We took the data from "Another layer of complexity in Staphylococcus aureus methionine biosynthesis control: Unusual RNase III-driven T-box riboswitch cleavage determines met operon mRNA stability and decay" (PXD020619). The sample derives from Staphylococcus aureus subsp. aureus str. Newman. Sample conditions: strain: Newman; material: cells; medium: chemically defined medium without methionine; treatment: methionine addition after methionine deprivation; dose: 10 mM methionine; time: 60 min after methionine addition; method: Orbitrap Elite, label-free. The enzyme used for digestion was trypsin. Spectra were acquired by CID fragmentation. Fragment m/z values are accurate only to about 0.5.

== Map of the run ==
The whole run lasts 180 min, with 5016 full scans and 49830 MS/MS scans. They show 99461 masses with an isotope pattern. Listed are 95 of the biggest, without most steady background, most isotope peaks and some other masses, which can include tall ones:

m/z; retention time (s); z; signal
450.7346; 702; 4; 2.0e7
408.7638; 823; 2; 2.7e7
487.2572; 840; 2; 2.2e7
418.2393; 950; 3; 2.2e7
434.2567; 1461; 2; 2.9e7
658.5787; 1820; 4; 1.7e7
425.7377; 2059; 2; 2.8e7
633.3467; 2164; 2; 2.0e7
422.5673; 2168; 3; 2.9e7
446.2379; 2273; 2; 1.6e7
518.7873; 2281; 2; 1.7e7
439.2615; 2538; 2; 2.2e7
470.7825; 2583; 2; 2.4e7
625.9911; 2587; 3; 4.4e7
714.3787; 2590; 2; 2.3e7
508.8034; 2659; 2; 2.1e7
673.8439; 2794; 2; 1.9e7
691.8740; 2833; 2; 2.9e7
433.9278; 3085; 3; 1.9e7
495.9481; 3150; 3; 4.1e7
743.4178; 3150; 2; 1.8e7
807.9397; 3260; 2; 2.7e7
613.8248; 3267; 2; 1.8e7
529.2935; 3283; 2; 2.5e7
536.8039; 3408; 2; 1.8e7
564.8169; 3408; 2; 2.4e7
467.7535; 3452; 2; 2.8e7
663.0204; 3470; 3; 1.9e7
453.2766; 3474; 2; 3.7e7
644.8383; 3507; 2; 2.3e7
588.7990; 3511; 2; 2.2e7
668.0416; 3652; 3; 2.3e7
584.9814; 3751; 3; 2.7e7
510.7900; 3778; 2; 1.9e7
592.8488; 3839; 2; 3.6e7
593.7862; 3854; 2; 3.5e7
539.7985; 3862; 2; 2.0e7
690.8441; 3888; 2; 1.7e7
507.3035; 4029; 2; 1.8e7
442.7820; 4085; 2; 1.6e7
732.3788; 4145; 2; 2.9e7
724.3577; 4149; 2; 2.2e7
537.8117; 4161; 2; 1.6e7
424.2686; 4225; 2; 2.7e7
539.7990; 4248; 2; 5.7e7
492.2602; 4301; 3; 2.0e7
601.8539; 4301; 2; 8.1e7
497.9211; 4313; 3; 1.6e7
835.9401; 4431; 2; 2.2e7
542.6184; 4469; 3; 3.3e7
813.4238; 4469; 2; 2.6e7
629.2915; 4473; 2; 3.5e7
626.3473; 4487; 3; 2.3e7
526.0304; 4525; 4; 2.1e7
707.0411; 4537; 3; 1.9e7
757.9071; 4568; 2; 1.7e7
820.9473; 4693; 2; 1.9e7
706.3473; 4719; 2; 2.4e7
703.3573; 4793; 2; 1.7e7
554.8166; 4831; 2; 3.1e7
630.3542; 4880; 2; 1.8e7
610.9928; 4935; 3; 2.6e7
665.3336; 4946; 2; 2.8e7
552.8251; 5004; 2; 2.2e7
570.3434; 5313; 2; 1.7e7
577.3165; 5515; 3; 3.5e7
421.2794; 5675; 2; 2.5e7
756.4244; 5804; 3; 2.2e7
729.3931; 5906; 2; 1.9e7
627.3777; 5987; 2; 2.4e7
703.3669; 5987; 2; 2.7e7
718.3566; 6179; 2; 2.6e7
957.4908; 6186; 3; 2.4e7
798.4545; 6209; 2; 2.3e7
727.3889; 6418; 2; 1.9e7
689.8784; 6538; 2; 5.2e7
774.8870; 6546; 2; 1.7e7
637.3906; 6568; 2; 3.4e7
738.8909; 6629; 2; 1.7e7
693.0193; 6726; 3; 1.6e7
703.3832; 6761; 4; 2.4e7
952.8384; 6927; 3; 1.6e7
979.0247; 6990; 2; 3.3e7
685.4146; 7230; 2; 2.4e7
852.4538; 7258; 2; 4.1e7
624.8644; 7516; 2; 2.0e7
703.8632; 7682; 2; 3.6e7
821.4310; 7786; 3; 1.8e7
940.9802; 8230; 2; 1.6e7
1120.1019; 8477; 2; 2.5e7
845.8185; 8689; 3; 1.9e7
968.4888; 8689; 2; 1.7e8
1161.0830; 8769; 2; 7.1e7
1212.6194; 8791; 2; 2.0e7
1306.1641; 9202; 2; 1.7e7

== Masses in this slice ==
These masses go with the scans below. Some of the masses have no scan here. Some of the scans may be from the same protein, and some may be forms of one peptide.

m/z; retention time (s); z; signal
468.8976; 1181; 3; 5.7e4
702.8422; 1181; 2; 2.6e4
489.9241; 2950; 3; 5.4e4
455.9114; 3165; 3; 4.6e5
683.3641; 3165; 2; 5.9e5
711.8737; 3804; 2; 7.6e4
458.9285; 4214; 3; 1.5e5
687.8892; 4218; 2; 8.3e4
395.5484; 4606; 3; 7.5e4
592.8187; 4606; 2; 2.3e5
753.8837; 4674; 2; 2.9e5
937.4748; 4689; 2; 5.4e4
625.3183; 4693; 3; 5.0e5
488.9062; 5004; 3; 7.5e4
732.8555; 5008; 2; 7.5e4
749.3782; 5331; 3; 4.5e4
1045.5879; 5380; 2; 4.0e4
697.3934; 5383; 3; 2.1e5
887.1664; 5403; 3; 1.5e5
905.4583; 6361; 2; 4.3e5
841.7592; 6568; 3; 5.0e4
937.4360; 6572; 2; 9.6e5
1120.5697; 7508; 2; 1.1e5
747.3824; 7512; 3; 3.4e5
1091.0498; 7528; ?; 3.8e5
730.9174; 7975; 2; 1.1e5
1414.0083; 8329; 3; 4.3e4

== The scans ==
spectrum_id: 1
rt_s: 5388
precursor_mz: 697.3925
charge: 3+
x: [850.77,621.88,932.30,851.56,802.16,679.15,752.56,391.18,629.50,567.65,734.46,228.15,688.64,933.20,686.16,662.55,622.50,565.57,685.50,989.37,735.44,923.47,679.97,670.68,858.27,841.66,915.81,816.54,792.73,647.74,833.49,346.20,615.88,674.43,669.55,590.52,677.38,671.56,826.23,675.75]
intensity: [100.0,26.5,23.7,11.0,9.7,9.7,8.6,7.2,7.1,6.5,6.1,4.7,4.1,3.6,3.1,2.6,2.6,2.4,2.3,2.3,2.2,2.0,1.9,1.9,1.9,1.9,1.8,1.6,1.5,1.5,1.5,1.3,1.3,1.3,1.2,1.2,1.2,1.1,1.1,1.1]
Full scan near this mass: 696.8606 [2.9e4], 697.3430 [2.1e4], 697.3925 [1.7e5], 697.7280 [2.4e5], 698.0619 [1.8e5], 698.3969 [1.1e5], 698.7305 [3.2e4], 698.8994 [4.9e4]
Fragment ions:
- y13^2, 629.50
- y15^2 +FV, 752.56
- y16^2 +V, 802.16
- y17^2 +P, 850.77
- y17^3, 567.65
- y18^2 +Y, 932.30
- y18^3, 621.88
- y19^2 +N, 989.37
- b2 +LN, 228.15
- b3 +Y, 391.18
- b11^2, 622.50
- y14^2 or b12^2, 679.15
Possible identities:
#1 LNYPVFVKPANLGSSVGISK (secure)
Protein: D-alanine--D-alanine ligase (ddl, A6QIS7)

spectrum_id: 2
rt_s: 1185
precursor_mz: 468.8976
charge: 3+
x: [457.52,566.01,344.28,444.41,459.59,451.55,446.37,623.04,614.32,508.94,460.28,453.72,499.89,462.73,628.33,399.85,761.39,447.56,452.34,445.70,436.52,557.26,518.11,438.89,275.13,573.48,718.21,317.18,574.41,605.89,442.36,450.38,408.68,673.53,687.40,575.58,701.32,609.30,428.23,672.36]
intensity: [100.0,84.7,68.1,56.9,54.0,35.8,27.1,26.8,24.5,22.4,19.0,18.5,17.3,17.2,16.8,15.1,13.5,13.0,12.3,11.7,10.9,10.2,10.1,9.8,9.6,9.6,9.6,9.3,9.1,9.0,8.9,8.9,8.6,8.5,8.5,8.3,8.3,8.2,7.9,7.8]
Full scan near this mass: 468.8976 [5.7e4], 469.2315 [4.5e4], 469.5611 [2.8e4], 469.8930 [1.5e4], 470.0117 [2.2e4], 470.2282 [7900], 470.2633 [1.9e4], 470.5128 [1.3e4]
Fragment ions:
- y3 +GIK, 317.18
- y4 +E, 446.37
- y6 +LK, 687.40
- y6^2, 344.28
- y7^2 +E, 408.68
- y8^2 +A, 444.41
- y9^2 +E, 508.94
- y10^2 +N, 566.01
- y11^2 +N, 623.04
- b2 +C(+57.02)N, 275.13
- b4 +NE, 518.11
- b6 +AE, 718.21
- b10^2, 573.48
- y4-H2O, 428.23
Possible identities:
#1 C(+57.02)NNEAELKEGIK (secure)
Protein: D-alanine--D-alanine ligase (ddl, A6QIS7)

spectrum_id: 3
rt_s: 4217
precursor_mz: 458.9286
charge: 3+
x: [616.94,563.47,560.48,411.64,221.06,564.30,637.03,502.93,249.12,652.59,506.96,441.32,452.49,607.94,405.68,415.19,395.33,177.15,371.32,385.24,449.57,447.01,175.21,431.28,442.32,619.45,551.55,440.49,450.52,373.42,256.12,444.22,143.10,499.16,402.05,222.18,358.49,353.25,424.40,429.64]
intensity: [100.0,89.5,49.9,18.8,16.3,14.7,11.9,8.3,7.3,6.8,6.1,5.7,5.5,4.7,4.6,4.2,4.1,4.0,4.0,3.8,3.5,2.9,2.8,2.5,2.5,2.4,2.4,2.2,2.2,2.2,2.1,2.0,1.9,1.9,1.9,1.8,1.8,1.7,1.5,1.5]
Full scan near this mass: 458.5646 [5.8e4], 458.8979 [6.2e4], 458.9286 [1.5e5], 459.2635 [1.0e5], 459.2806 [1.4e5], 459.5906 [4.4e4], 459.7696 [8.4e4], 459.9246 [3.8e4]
Fragment ions:
- y1 +R, 175.21
- y8^2, 452.49
- y9^2 +T, 502.93
- y10^2 +D, 560.48
- y11^2 +I, 616.94
- y11^3, 411.64
- y12^2 +A, 652.59
- b3 +AAI, 256.12
Possible identities:
#1 AAIDTLSTLTGRR (secure)
Protein: UDP-N-acetylmuramoyl-tripeptide--D-alanyl-D-alanine ligase (murF, A0A0H3KHX6)

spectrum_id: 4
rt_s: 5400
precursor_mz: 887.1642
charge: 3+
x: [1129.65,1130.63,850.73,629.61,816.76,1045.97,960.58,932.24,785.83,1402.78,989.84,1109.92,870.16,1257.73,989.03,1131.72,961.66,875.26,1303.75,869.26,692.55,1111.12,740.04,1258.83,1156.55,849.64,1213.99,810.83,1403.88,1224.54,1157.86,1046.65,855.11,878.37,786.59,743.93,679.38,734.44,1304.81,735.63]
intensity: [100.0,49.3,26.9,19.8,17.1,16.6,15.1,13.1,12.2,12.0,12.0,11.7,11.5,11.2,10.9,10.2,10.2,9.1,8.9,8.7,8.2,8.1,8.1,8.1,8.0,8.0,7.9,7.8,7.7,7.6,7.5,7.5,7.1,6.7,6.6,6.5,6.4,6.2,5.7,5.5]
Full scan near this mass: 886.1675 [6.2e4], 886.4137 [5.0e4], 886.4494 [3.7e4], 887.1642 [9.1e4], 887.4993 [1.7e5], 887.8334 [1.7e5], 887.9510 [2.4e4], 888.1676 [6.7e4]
Against scan 1, this peptide measures about 569.32 Da heavier. Shared peaks include scan 1's y13^2, y17^2, y18^2 and y19^2. Shifted by that mass: that scan's b3 to 960.58 (b8 here).
Fragment ions:
- y8, 734.44
- y12, 1129.65
- y13 +K, 1257.73
- y13^2, 629.61
- y14^2 +V, 679.38
- y17^2 +PVF, 850.73
- y18^2 +Y, 932.24
- y19^2 +N, 989.03
- y20^2 +L, 1045.97
- y21^2 +K, 1109.92
- y23^2 +ND, 1224.54
- y23^3, 816.76
- b8, 960.58
- b10 +PV, 1156.55
- b11 +F, 1303.75
- b12 +V, 1402.78
- b23^2, 1213.99
- y12 isotope, 1130.63
- y13 isotope, 1258.83
- b11 isotope, 1304.81
- b12 isotope, 1403.88
Possible identities:
#1 LVNDKLNYPVFVKPANLGSSVGISK (secure)
Protein: D-alanine--D-alanine ligase (ddl, A6QIS7)

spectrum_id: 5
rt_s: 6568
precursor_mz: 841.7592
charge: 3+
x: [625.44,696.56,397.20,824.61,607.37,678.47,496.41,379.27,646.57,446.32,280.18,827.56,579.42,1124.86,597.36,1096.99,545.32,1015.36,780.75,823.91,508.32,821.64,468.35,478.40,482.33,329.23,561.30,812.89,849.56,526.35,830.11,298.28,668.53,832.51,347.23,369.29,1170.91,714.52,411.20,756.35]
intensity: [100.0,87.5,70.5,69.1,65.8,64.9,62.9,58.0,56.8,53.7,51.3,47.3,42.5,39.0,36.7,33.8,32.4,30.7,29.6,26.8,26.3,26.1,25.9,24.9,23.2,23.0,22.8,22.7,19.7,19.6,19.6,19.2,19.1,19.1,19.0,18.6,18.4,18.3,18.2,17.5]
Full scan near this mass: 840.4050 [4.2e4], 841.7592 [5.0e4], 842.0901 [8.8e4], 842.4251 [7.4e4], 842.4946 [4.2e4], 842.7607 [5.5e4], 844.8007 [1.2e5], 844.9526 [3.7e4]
Fragment ions:
- y7, 849.56
- y17^2, 1015.36
- y18^2 +Y, 1096.99
- y20^3 +PF, 812.89
- b13^2, 756.35
- b19^2, 1124.86
- y19^3 or y13-H2O^2, 780.75
- b7 or y7-NH3, 832.51
Possible identities:
#1 SPFYSHLITLTNHYPFTLDEK (favoured)
Protein: Lipoteichoic acid synthase (ltaS, Q99VQ4), if the peptide is right

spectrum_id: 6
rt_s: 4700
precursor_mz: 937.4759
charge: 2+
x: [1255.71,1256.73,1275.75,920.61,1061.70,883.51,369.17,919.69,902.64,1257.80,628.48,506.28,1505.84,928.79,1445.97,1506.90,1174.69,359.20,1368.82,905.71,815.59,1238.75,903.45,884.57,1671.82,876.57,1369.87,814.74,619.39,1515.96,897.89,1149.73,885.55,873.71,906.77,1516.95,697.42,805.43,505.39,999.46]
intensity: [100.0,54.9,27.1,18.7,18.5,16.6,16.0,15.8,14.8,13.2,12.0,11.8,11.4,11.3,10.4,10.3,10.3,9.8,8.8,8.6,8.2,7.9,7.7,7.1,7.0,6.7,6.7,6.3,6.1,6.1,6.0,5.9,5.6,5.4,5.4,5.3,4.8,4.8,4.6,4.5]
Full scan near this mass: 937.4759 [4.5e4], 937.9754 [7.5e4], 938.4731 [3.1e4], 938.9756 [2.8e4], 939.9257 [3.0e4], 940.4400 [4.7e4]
Fragment ions:
- y3 +GHR, 369.17
- y6 +NVD, 697.42
- y8 +GE, 883.51
- y11 +PFK, 1255.71
- y11^2, 628.48
- y12 +I, 1368.82
- y13 +F, 1515.96
- b3 +NML, 359.20
- b4 +F, 506.28
- b5 +I, 619.39
- b13, 1505.84
- y11-NH3, 1238.75
- a10, 1149.73
- a15, 1671.82
- precursor-H2O^2, 928.79
- y8 isotope, 884.57
- y11 isotope, 1256.73
- y12 isotope, 1369.87
- b13 isotope, 1506.90
- y13 isotope, 1516.95
Possible identities:
#1 NMLFIPFKGENVDGHR (probable)
Protein: UDP-N-acetylmuramoyl-tripeptide--D-alanyl-D-alanine ligase (murF, A0A0H3KHX6)

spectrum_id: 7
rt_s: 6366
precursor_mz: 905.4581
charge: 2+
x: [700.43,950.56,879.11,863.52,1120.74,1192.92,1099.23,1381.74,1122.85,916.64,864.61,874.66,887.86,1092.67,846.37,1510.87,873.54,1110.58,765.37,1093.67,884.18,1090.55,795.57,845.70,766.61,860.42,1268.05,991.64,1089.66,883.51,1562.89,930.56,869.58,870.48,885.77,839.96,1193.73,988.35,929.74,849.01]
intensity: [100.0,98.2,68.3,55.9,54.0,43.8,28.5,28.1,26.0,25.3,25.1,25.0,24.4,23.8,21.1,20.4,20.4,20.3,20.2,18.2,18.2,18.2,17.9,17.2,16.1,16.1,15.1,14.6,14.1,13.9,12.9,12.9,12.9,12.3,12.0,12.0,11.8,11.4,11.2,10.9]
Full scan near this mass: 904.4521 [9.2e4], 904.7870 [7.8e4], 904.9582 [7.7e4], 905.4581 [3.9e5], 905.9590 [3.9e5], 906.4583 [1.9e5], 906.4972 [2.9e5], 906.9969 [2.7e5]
Fragment ions:
- y6, 700.43
- y7 +Y, 863.52
- y8 +S, 950.56
- y10 +GL, 1120.74
- y12 +NM(+15.99), 1381.74
- y13 +E, 1510.87
- y14^2 +W, 849.01
- b7, 860.42
- b9 +SY, 1110.58
- b13, 1562.89
- y7 isotope, 864.61
Possible identities:
#1 LWENM(+15.99)GLSYPELITK (secure)
Protein: D-alanine--D-alanine ligase (ddl, A6QIS7)

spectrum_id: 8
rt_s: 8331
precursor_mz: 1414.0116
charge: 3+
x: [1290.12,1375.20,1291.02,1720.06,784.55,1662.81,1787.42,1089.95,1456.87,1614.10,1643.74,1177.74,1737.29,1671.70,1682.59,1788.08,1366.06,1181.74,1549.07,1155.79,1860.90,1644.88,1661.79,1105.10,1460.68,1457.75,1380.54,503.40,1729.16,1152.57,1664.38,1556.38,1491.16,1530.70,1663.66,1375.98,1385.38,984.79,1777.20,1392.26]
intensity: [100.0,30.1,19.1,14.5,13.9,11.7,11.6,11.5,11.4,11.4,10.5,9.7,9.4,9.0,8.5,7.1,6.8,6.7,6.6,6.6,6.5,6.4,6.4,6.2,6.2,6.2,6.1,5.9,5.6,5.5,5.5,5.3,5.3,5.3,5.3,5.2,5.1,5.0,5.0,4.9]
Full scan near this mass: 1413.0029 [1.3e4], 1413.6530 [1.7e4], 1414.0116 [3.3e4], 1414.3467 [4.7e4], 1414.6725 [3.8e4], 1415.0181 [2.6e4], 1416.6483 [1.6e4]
Fragment ions:
- y4, 503.40
- y7 +PAI, 784.55
- y9 +SL, 984.79
- y15, 1662.81
- y20^2, 1105.10
- y26^2, 1375.20
- y27^2 +Y, 1456.87
- y30^2 +NSL, 1614.10
- y31^2 +D, 1671.70
- y32^2 +M, 1737.29
- y33^2 +T, 1787.42
- y38^3, 1380.54
- b15, 1661.79
- b32^2, 1729.16
- b14-H2O, 1530.70
- b15-H2O, 1643.74
- b32-H2O^2, 1720.06
- y15 isotope, 1663.66
Possible identities:
#1 TSDSEFTMDNSLYGLPQ(+0.98)GSAFSLKGDNTYQSLPAILDQK (outside chance)
#2 TSDSEFTMDNSLYGLPQGSAFSLKGDN(+0.98)TYQSLPAILDQK (outside chance)
#3 TSDSEFTMDNSLYGLPQGSAFSLKGDNTYQ(+0.98)SLPAILDQK (outside chance)
#4 TSDSEFTMDNSLYGLPQGSAFSLKGDNTYQSLPAILDQK isolated at M+1 (outside chance)
Protein: Lipoteichoic acid synthase (ltaS, Q99VQ4), if the peptide is right

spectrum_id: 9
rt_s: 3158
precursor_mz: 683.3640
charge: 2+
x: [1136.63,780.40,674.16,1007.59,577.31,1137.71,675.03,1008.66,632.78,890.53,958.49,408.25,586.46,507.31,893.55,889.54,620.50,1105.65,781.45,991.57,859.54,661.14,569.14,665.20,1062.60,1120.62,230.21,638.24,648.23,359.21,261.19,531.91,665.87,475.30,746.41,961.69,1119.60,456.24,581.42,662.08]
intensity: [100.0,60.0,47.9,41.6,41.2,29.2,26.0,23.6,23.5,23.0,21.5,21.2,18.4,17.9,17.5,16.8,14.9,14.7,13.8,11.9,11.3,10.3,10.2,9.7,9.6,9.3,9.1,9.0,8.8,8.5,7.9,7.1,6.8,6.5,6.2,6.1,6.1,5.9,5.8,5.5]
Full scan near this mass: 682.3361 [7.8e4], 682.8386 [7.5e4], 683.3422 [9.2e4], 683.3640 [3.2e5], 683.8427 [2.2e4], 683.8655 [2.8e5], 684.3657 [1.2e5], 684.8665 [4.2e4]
Fragment ions:
- y3 +GGK, 261.19
- y4 +F, 408.25
- y5 +V, 507.31
- y6 +I, 620.50
- y7 +C(+57.02), 780.40
- y8 +I, 893.55
- y9 +N, 1007.59
- y10 +E, 1136.63
- y10^2, 569.14
- b2 +TK, 230.21
- b3 +E, 359.21
- b5 +NI, 586.46
- b6 +C(+57.02), 746.41
- b7 +I, 859.54
- b8 +V, 958.49
- b9 +F, 1105.65
- y10-NH3, 1119.60
- b4-NH3, 456.24
- precursor-H2O^2, 674.16
- y7 isotope, 781.45
- y9 isotope, 1008.66
- y10 isotope, 1137.71
Possible identities:
#1 TKENIC(+57.02)IVFGGK (secure)
Protein: D-alanine--D-alanine ligase (ddl, A6QIS7)

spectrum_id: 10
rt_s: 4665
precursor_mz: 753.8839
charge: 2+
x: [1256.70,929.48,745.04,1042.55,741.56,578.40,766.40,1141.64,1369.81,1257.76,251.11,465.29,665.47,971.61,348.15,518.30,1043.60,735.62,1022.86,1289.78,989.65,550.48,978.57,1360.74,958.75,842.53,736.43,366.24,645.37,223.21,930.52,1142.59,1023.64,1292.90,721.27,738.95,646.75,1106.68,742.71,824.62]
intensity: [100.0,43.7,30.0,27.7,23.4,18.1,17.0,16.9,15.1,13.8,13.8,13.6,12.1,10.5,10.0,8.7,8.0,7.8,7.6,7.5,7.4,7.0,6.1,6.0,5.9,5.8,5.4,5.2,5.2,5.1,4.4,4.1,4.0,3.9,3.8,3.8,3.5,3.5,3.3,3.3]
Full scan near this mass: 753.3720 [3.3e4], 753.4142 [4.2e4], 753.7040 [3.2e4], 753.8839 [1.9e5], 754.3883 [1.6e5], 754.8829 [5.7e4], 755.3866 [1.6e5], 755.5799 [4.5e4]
Fragment ions:
- y5, 518.30
- y6 +F, 665.47
- y7 +T, 766.40
- y8 +Y, 929.48
- y9 +L, 1042.55
- y10 +V, 1141.64
- y11 +D, 1256.70
- y12 +I, 1369.81
- b2 +HI, 251.11
- b3 +D, 366.24
- b4 +V, 465.29
- b5 +L, 578.40
- b6 +Y, 741.56
- b7 +T, 842.53
- b8 +F, 989.65
- b11 +GNE, 1289.78
- b11^2, 645.37
- b12 +A, 1360.74
- b3-H2O, 348.15
- b7-H2O, 824.62
- b8-H2O, 971.61
- a2, 223.21
- a5, 550.48
- precursor-H2O^2, 745.04
- b6 isotope, 742.71
- y8 isotope, 930.52
- y9 isotope, 1043.60
- y11 isotope, 1257.76
Possible identities:
#1 HIDVLYTFGNEAK (secure)
Protein: UDP-N-acetylmuramoyl-tripeptide--D-alanyl-D-alanine ligase (murF, A0A0H3KHX6)

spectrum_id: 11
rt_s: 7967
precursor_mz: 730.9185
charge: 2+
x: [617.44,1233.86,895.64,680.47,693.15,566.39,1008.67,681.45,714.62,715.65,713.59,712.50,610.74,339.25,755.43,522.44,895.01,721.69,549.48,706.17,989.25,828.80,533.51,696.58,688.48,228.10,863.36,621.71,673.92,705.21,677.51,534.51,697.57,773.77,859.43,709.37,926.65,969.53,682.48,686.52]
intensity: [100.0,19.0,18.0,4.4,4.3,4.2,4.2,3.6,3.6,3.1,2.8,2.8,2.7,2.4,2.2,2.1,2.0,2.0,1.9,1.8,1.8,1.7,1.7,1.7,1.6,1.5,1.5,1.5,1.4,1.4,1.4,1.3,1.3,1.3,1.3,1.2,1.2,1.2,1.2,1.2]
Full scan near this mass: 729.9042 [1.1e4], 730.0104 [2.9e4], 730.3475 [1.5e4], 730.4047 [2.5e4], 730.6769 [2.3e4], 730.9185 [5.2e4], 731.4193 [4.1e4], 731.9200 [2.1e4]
Fragment ions:
- y4, 522.44
- y7 +PYI, 895.64
- y10 +PQL, 1233.86
- y10^2, 617.44
- b5, 566.39
Possible identities:
#1 (+57.02)-GLPQLPYISFLR (uncertain)
Protein: D-alanine--D-alanine ligase (ddl, A6QIS7), if the peptide is right

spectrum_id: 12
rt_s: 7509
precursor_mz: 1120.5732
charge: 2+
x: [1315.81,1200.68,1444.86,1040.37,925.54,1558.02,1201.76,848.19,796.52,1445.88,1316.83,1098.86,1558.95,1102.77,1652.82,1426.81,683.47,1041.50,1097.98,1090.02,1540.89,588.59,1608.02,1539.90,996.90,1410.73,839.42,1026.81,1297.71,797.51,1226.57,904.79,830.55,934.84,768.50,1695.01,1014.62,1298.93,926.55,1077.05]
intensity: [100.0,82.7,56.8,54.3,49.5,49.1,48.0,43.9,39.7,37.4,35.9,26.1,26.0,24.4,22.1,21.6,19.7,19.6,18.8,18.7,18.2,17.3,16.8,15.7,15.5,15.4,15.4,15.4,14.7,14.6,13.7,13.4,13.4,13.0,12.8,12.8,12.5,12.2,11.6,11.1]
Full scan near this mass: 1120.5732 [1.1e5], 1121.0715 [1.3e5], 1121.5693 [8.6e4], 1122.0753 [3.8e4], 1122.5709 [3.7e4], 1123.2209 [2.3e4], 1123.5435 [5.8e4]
Fragment ions:
- y5, 588.59
- y7 +EI, 830.55
- y9 +AL, 1014.62
- y11 +GE, 1200.68
- y12 +N(+0.98), 1315.81
- y13 +E, 1444.86
- y14 +L, 1558.02
- y15 +H, 1695.01
- y15^2, 848.19
- y16^2 +L, 904.79
- y18^2 +DE, 1026.81
- y19^2 +T, 1077.05
- b6, 683.47
- b7 +L, 796.52
- b8 +E, 925.54
- b9 +N(+0.98), 1040.37
- b11 +GE, 1226.57
- b12 +A, 1297.71
- b13 +L, 1410.73
- b15 +EI, 1652.82
- y13-H2O, 1426.81
- y14-NH3, 1540.89
- a7, 768.50
- b14 or y14-H2O, 1539.90
- b7 isotope, 797.51
- b8 isotope, 926.55
- b9 isotope, 1041.50
- y11 isotope, 1201.76
- y12 isotope, 1316.83
- y13 isotope, 1445.88
- y14 isotope, 1558.95
Possible identities:
#1 STDELHLEN(+0.98)GEALEISQLLK (secure)
Protein: D-alanine--D-alanine ligase (ddl, A6QIS7)

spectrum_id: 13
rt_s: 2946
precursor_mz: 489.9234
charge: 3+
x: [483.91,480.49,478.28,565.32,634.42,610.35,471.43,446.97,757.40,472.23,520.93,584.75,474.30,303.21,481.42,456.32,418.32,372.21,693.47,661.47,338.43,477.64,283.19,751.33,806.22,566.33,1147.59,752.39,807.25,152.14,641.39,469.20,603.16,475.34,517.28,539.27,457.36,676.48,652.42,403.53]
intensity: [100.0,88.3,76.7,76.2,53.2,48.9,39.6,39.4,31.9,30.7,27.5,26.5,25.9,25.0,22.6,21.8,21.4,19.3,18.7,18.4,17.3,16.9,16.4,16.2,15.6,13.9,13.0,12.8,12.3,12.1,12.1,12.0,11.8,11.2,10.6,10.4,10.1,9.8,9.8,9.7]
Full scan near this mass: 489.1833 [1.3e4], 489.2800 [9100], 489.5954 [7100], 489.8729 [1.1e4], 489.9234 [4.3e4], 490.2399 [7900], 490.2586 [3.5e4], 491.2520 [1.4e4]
Fragment ions:
- y2 +RK, 303.21
- y2^2, 152.14
- y3 +D, 418.32
- y4 +F, 565.32
- y5 +Q, 693.47
- y7^2 +AF, 456.32
- y8^2 +E, 520.93
- y9^2 +K, 584.75
- y10^2 +I, 641.39
- y11^3 +G, 446.97
- y5-NH3, 676.48
- b5-H2O, 539.27
- b6-H2O, 610.35
- b7-H2O, 757.40
- b10-H2O, 1147.59
- b11-H2O^2, 652.42
- y4^2 or b3-NH3, 283.19
- precursor-H2O^3, 483.91
- y4 isotope, 566.33
Possible identities:
#1 EGIKEAFQFDRK (secure)
Protein: D-alanine--D-alanine ligase (ddl, A6QIS7)

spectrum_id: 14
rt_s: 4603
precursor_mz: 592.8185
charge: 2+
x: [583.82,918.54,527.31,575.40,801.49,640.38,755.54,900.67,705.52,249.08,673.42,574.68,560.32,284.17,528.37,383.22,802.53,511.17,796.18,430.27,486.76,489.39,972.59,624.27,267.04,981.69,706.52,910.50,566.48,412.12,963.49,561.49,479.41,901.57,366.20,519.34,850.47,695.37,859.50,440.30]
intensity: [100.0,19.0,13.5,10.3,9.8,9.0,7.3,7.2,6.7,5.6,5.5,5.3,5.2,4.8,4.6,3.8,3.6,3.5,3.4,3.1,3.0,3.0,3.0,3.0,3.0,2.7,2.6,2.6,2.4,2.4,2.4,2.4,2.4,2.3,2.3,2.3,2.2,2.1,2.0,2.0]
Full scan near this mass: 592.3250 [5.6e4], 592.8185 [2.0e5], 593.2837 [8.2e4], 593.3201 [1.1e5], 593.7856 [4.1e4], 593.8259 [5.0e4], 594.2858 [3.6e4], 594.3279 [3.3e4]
Fragment ions:
- y5, 527.31
- y6 +L, 640.38
- y8 +YD, 918.54
- b2 +EH, 267.04
- b8, 981.69
- b2-H2O, 249.08
- b3-H2O, 412.12
- b7-H2O, 850.47
- b8-H2O, 963.49
- precursor-H2O^2, 583.82
Possible identities:
#1 EHYDLPILGK (secure)
Protein: UDP-N-acetylmuramoyl-tripeptide--D-alanyl-D-alanine ligase (murF, A0A0H3KHX6)

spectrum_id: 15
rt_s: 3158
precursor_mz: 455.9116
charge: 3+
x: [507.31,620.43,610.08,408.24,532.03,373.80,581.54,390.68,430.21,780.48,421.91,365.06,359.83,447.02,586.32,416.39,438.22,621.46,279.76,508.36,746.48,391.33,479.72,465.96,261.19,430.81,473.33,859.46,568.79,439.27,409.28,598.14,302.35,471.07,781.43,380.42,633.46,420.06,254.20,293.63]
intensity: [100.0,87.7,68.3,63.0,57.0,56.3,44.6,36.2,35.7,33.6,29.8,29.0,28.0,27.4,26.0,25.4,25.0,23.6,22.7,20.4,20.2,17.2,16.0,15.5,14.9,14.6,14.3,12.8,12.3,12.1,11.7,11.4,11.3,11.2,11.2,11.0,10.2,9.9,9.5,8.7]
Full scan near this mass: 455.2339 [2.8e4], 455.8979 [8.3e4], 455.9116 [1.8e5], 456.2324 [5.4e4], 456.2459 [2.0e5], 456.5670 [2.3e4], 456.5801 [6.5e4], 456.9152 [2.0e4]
The same neutral mass as scan 9, in a different charge state and at about the same time. Recurring here: scan 9's b6, b7, y3, y4, y5, y6, y7 and y10^2.
Fragment ions:
- y3 +GGK, 261.19
- y4 +F, 408.24
- y5 +V, 507.31
- y5^2, 254.20
- y6 +I, 620.43
- y7 +C(+57.02), 780.48
- y7^2, 390.68
- y10^2 +ENI, 568.79
- b4, 473.33
- b5 +I, 586.32
- b5^2, 293.63
- b6 +C(+57.02), 746.48
- b6^2, 373.80
- b7 +I, 859.46
- b7^2, 430.21
- b8^2 +V, 479.72
- b10^2 +FG, 581.54
- b11^2 +G, 610.08
- y4 isotope, 409.28
- y5 isotope, 508.36
- y6 isotope, 621.46
- y7 isotope, 781.43
Possible identities:
#1 TKENIC(+57.02)IVFGGK (secure)
Protein: D-alanine--D-alanine ligase (ddl, A6QIS7)

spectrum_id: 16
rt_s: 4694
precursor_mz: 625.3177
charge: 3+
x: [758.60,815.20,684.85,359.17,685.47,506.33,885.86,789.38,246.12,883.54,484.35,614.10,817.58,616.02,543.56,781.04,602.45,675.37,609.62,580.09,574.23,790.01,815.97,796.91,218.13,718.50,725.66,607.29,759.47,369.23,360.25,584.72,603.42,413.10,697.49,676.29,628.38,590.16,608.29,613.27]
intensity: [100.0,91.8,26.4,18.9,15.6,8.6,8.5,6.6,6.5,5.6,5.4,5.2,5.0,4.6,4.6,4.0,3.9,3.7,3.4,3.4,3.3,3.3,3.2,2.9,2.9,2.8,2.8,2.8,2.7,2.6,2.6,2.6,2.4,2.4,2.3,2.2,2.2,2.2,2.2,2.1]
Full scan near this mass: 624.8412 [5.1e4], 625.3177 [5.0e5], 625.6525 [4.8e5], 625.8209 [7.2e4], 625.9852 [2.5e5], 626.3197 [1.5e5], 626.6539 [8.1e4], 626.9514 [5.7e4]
Same neutral mass as scan 6, in a different charge state and at about the same time. The peaks in common include that scan's b3, y3, y6, y8 and y11^2.
Fragment ions:
- y3 +GHR, 369.23
- y4 +D, 484.35
- y6 +NV, 697.49
- y8 +GE, 883.54
- y10^2 +FK, 580.09
- y11^2 +P, 628.38
- y12^2 +I, 684.85
- y13^2 +F, 758.60
- y14^2 +L, 815.20
- b2 +NM, 246.12
- b3 +L, 359.17
- b5-NH3, 602.45
- a2, 218.13
- b4 or y9^2, 506.33
- b3 isotope, 360.25
Possible identities:
#1 NMLFIPFKGENVDGHR (secure)
Protein: UDP-N-acetylmuramoyl-tripeptide--D-alanyl-D-alanine ligase (murF, A0A0H3KHX6)

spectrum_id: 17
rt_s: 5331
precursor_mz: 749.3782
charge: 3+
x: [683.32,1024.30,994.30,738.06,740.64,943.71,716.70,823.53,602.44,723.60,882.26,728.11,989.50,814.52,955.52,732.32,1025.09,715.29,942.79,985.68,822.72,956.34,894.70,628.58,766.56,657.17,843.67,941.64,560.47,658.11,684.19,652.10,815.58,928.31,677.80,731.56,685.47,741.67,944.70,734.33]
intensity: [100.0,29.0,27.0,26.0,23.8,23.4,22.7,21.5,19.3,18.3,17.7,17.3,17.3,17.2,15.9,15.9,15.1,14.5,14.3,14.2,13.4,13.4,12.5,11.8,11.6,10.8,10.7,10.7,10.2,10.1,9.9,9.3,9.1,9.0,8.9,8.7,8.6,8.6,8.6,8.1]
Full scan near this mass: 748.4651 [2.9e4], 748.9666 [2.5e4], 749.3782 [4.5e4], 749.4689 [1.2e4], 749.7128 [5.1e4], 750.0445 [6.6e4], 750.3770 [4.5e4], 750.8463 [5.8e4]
Fragment ions:
- y6, 715.29
- y7 +V, 814.52
- y8 +E, 943.71
- y15^2, 882.26
- y16^2 +F, 955.52
- y17^2 +H, 1024.30
- y17^3, 683.32
- b6, 685.47
- b13^2, 766.56
- b17^2, 994.30
- y5 or y10^2, 602.44
- y7 isotope, 815.58
- y8 isotope, 944.70
Possible identities:
#1 AQHFNSKDDM(+15.99)IEVLINDLK (secure)
Protein: UDP-N-acetylmuramoyl-tripeptide--D-alanyl-D-alanine ligase (murF, A0A0H3KHX6)

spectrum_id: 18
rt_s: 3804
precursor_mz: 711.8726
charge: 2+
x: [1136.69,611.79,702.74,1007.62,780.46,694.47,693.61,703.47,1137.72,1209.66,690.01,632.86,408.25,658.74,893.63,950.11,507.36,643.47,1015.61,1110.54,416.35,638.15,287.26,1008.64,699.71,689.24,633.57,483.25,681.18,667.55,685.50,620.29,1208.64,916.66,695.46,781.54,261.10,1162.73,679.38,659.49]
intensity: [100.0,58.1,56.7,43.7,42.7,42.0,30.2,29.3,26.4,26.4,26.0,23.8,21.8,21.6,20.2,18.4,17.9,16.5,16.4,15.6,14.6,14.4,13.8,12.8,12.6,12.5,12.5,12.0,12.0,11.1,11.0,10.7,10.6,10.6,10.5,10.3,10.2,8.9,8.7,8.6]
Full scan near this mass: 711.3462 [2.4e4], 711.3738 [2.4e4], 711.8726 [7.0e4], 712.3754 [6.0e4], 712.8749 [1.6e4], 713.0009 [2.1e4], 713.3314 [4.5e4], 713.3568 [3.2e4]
Relative to scan 9, the neutral mass is about 57.02 Da heavier. The peaks in common include that scan's y3, y4, y5, y7, y8, y9 and y10. Moved by the same mass: that scan's b2 to 287.26, b3 to 416.35, b5 to 643.47, b7 to 916.66, b8 to 1015.61.
Fragment ions:
- y3 +GGK, 261.10
- y4 +F, 408.25
- y5 +V, 507.36
- y7 +C(+57.02)I, 780.46
- y8 +I, 893.63
- y9 +N, 1007.62
- y10 +E, 1136.69
- y11^2 +K, 632.86
- b2 +(+57.02)-TK, 287.26
- b3 +E, 416.35
- b5 +NI, 643.47
- b7 +C(+57.02)I, 916.66
- b8 +V, 1015.61
- b9 +F, 1162.73
- precursor-H2O^2, 702.74
- y7 isotope, 781.54
- y9 isotope, 1008.64
- y10 isotope, 1137.72
Possible identities:
#1 (+57.02)-TKENIC(+57.02)IVFGGK (probable)
Protein: D-alanine--D-alanine ligase (ddl, A6QIS7)

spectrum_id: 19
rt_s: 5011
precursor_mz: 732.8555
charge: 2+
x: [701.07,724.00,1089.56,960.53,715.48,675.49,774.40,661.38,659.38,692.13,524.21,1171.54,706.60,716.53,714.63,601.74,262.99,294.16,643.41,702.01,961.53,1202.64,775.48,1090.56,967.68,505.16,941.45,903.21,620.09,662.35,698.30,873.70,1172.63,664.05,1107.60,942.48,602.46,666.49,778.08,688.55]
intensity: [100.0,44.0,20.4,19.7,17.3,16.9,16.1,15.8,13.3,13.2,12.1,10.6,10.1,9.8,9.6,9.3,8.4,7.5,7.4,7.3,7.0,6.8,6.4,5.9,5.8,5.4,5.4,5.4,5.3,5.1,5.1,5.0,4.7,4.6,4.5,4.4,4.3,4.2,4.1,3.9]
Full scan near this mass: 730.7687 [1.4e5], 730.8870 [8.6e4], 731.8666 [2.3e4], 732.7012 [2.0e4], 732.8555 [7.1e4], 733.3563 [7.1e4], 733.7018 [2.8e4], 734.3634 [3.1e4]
Fragment ions:
- y2 +FK, 294.16
- y4 +TE, 524.21
- y5 +H, 661.38
- y6 +L, 774.40
- y8 +SV, 960.53
- y9 +E, 1089.56
- y10 +I, 1202.64
- y10^2, 601.74
- y11^2 +M(+15.99), 675.49
- b2 +DM(+15.99), 262.99
- b4 +IE, 505.16
- b8, 941.45
- b10 +TE, 1171.54
- y5-H2O, 643.41
- precursor-H2O^2, 724.00
- y5 isotope, 662.35
- y6 isotope, 775.48
- y8 isotope, 961.53
- y9 isotope, 1090.56
- b10 isotope, 1172.63
Possible identities:
#1 DM(+15.99)IESVLHTEFK (secure)
Protein: UDP-N-acetylmuramoyl-tripeptide--D-alanyl-D-alanine ligase (murF, A0A0H3KHX6)

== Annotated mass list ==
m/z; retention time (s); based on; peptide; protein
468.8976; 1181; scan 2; C(+57.02)NNEAELKEGIK; ddl
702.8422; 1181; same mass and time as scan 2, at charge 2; C(+57.02)NNEAELKEGIK; ddl
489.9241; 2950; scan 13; EGIKEAFQFDRK; ddl
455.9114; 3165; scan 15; TKENIC(+57.02)IVFGGK; ddl
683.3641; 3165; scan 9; TKENIC(+57.02)IVFGGK; ddl
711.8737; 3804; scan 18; (+57.02)-TKENIC(+57.02)IVFGGK; ddl
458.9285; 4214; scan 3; AAIDTLSTLTGRR; murF
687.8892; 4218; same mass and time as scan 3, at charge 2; AAIDTLSTLTGRR; murF
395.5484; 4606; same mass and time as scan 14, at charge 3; EHYDLPILGK; murF
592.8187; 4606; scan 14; EHYDLPILGK; murF
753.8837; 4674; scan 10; HIDVLYTFGNEAK; murF
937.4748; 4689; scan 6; NMLFIPFKGENVDGHR; murF
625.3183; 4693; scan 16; NMLFIPFKGENVDGHR; murF
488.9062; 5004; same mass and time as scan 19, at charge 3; DM(+15.99)IESVLHTEFK; murF
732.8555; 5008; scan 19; DM(+15.99)IESVLHTEFK; murF
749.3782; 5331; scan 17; AQHFNSKDDM(+15.99)IEVLINDLK; murF
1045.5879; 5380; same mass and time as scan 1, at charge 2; LNYPVFVKPANLGSSVGISK; ddl
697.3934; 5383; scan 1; LNYPVFVKPANLGSSVGISK; ddl
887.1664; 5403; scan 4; LVNDKLNYPVFVKPANLGSSVGISK; ddl
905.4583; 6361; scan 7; LWENM(+15.99)GLSYPELITK; ddl
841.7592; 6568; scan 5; SPFYSHLITLTNHYPFTLDEK (uncertain); ltaS, if the peptide is right
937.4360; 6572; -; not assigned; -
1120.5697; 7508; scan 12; STDELHLEN(+0.98)GEALEISQLLK; ddl
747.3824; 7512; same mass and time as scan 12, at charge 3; STDELHLEN(+0.98)GEALEISQLLK; ddl
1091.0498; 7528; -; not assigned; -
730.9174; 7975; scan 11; (+57.02)-GLPQLPYISFLR (only a guess); ddl, if the peptide is right
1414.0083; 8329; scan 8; TSDSEFTMDNSLYGLPQ(+0.98)GSAFSLKGDNTYQSLPAILDQK (only a guess); ltaS, if the peptide is right

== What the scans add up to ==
- Scans 1, 2, 4, 7, 9, 12, 13, 15 and 18: 7 peptides of D-alanine--D-alanine ligase (ddl, A6QIS7). These scans cover residues 2-13, 61-80, 165-209 and 322-336 of its 356 residues. Scan 11 may belong here too.
- Scans 3, 6, 10, 14, 16, 17 and 19: 6 peptides of UDP-N-acetylmuramoyl-tripeptide--D-alanyl-D-alanine ligase (murF, A0A0H3KHX6). These scans cover residues 39-54, 122-133, 273-282, 344-356, 385-397 and 410-428 of its 452 residues.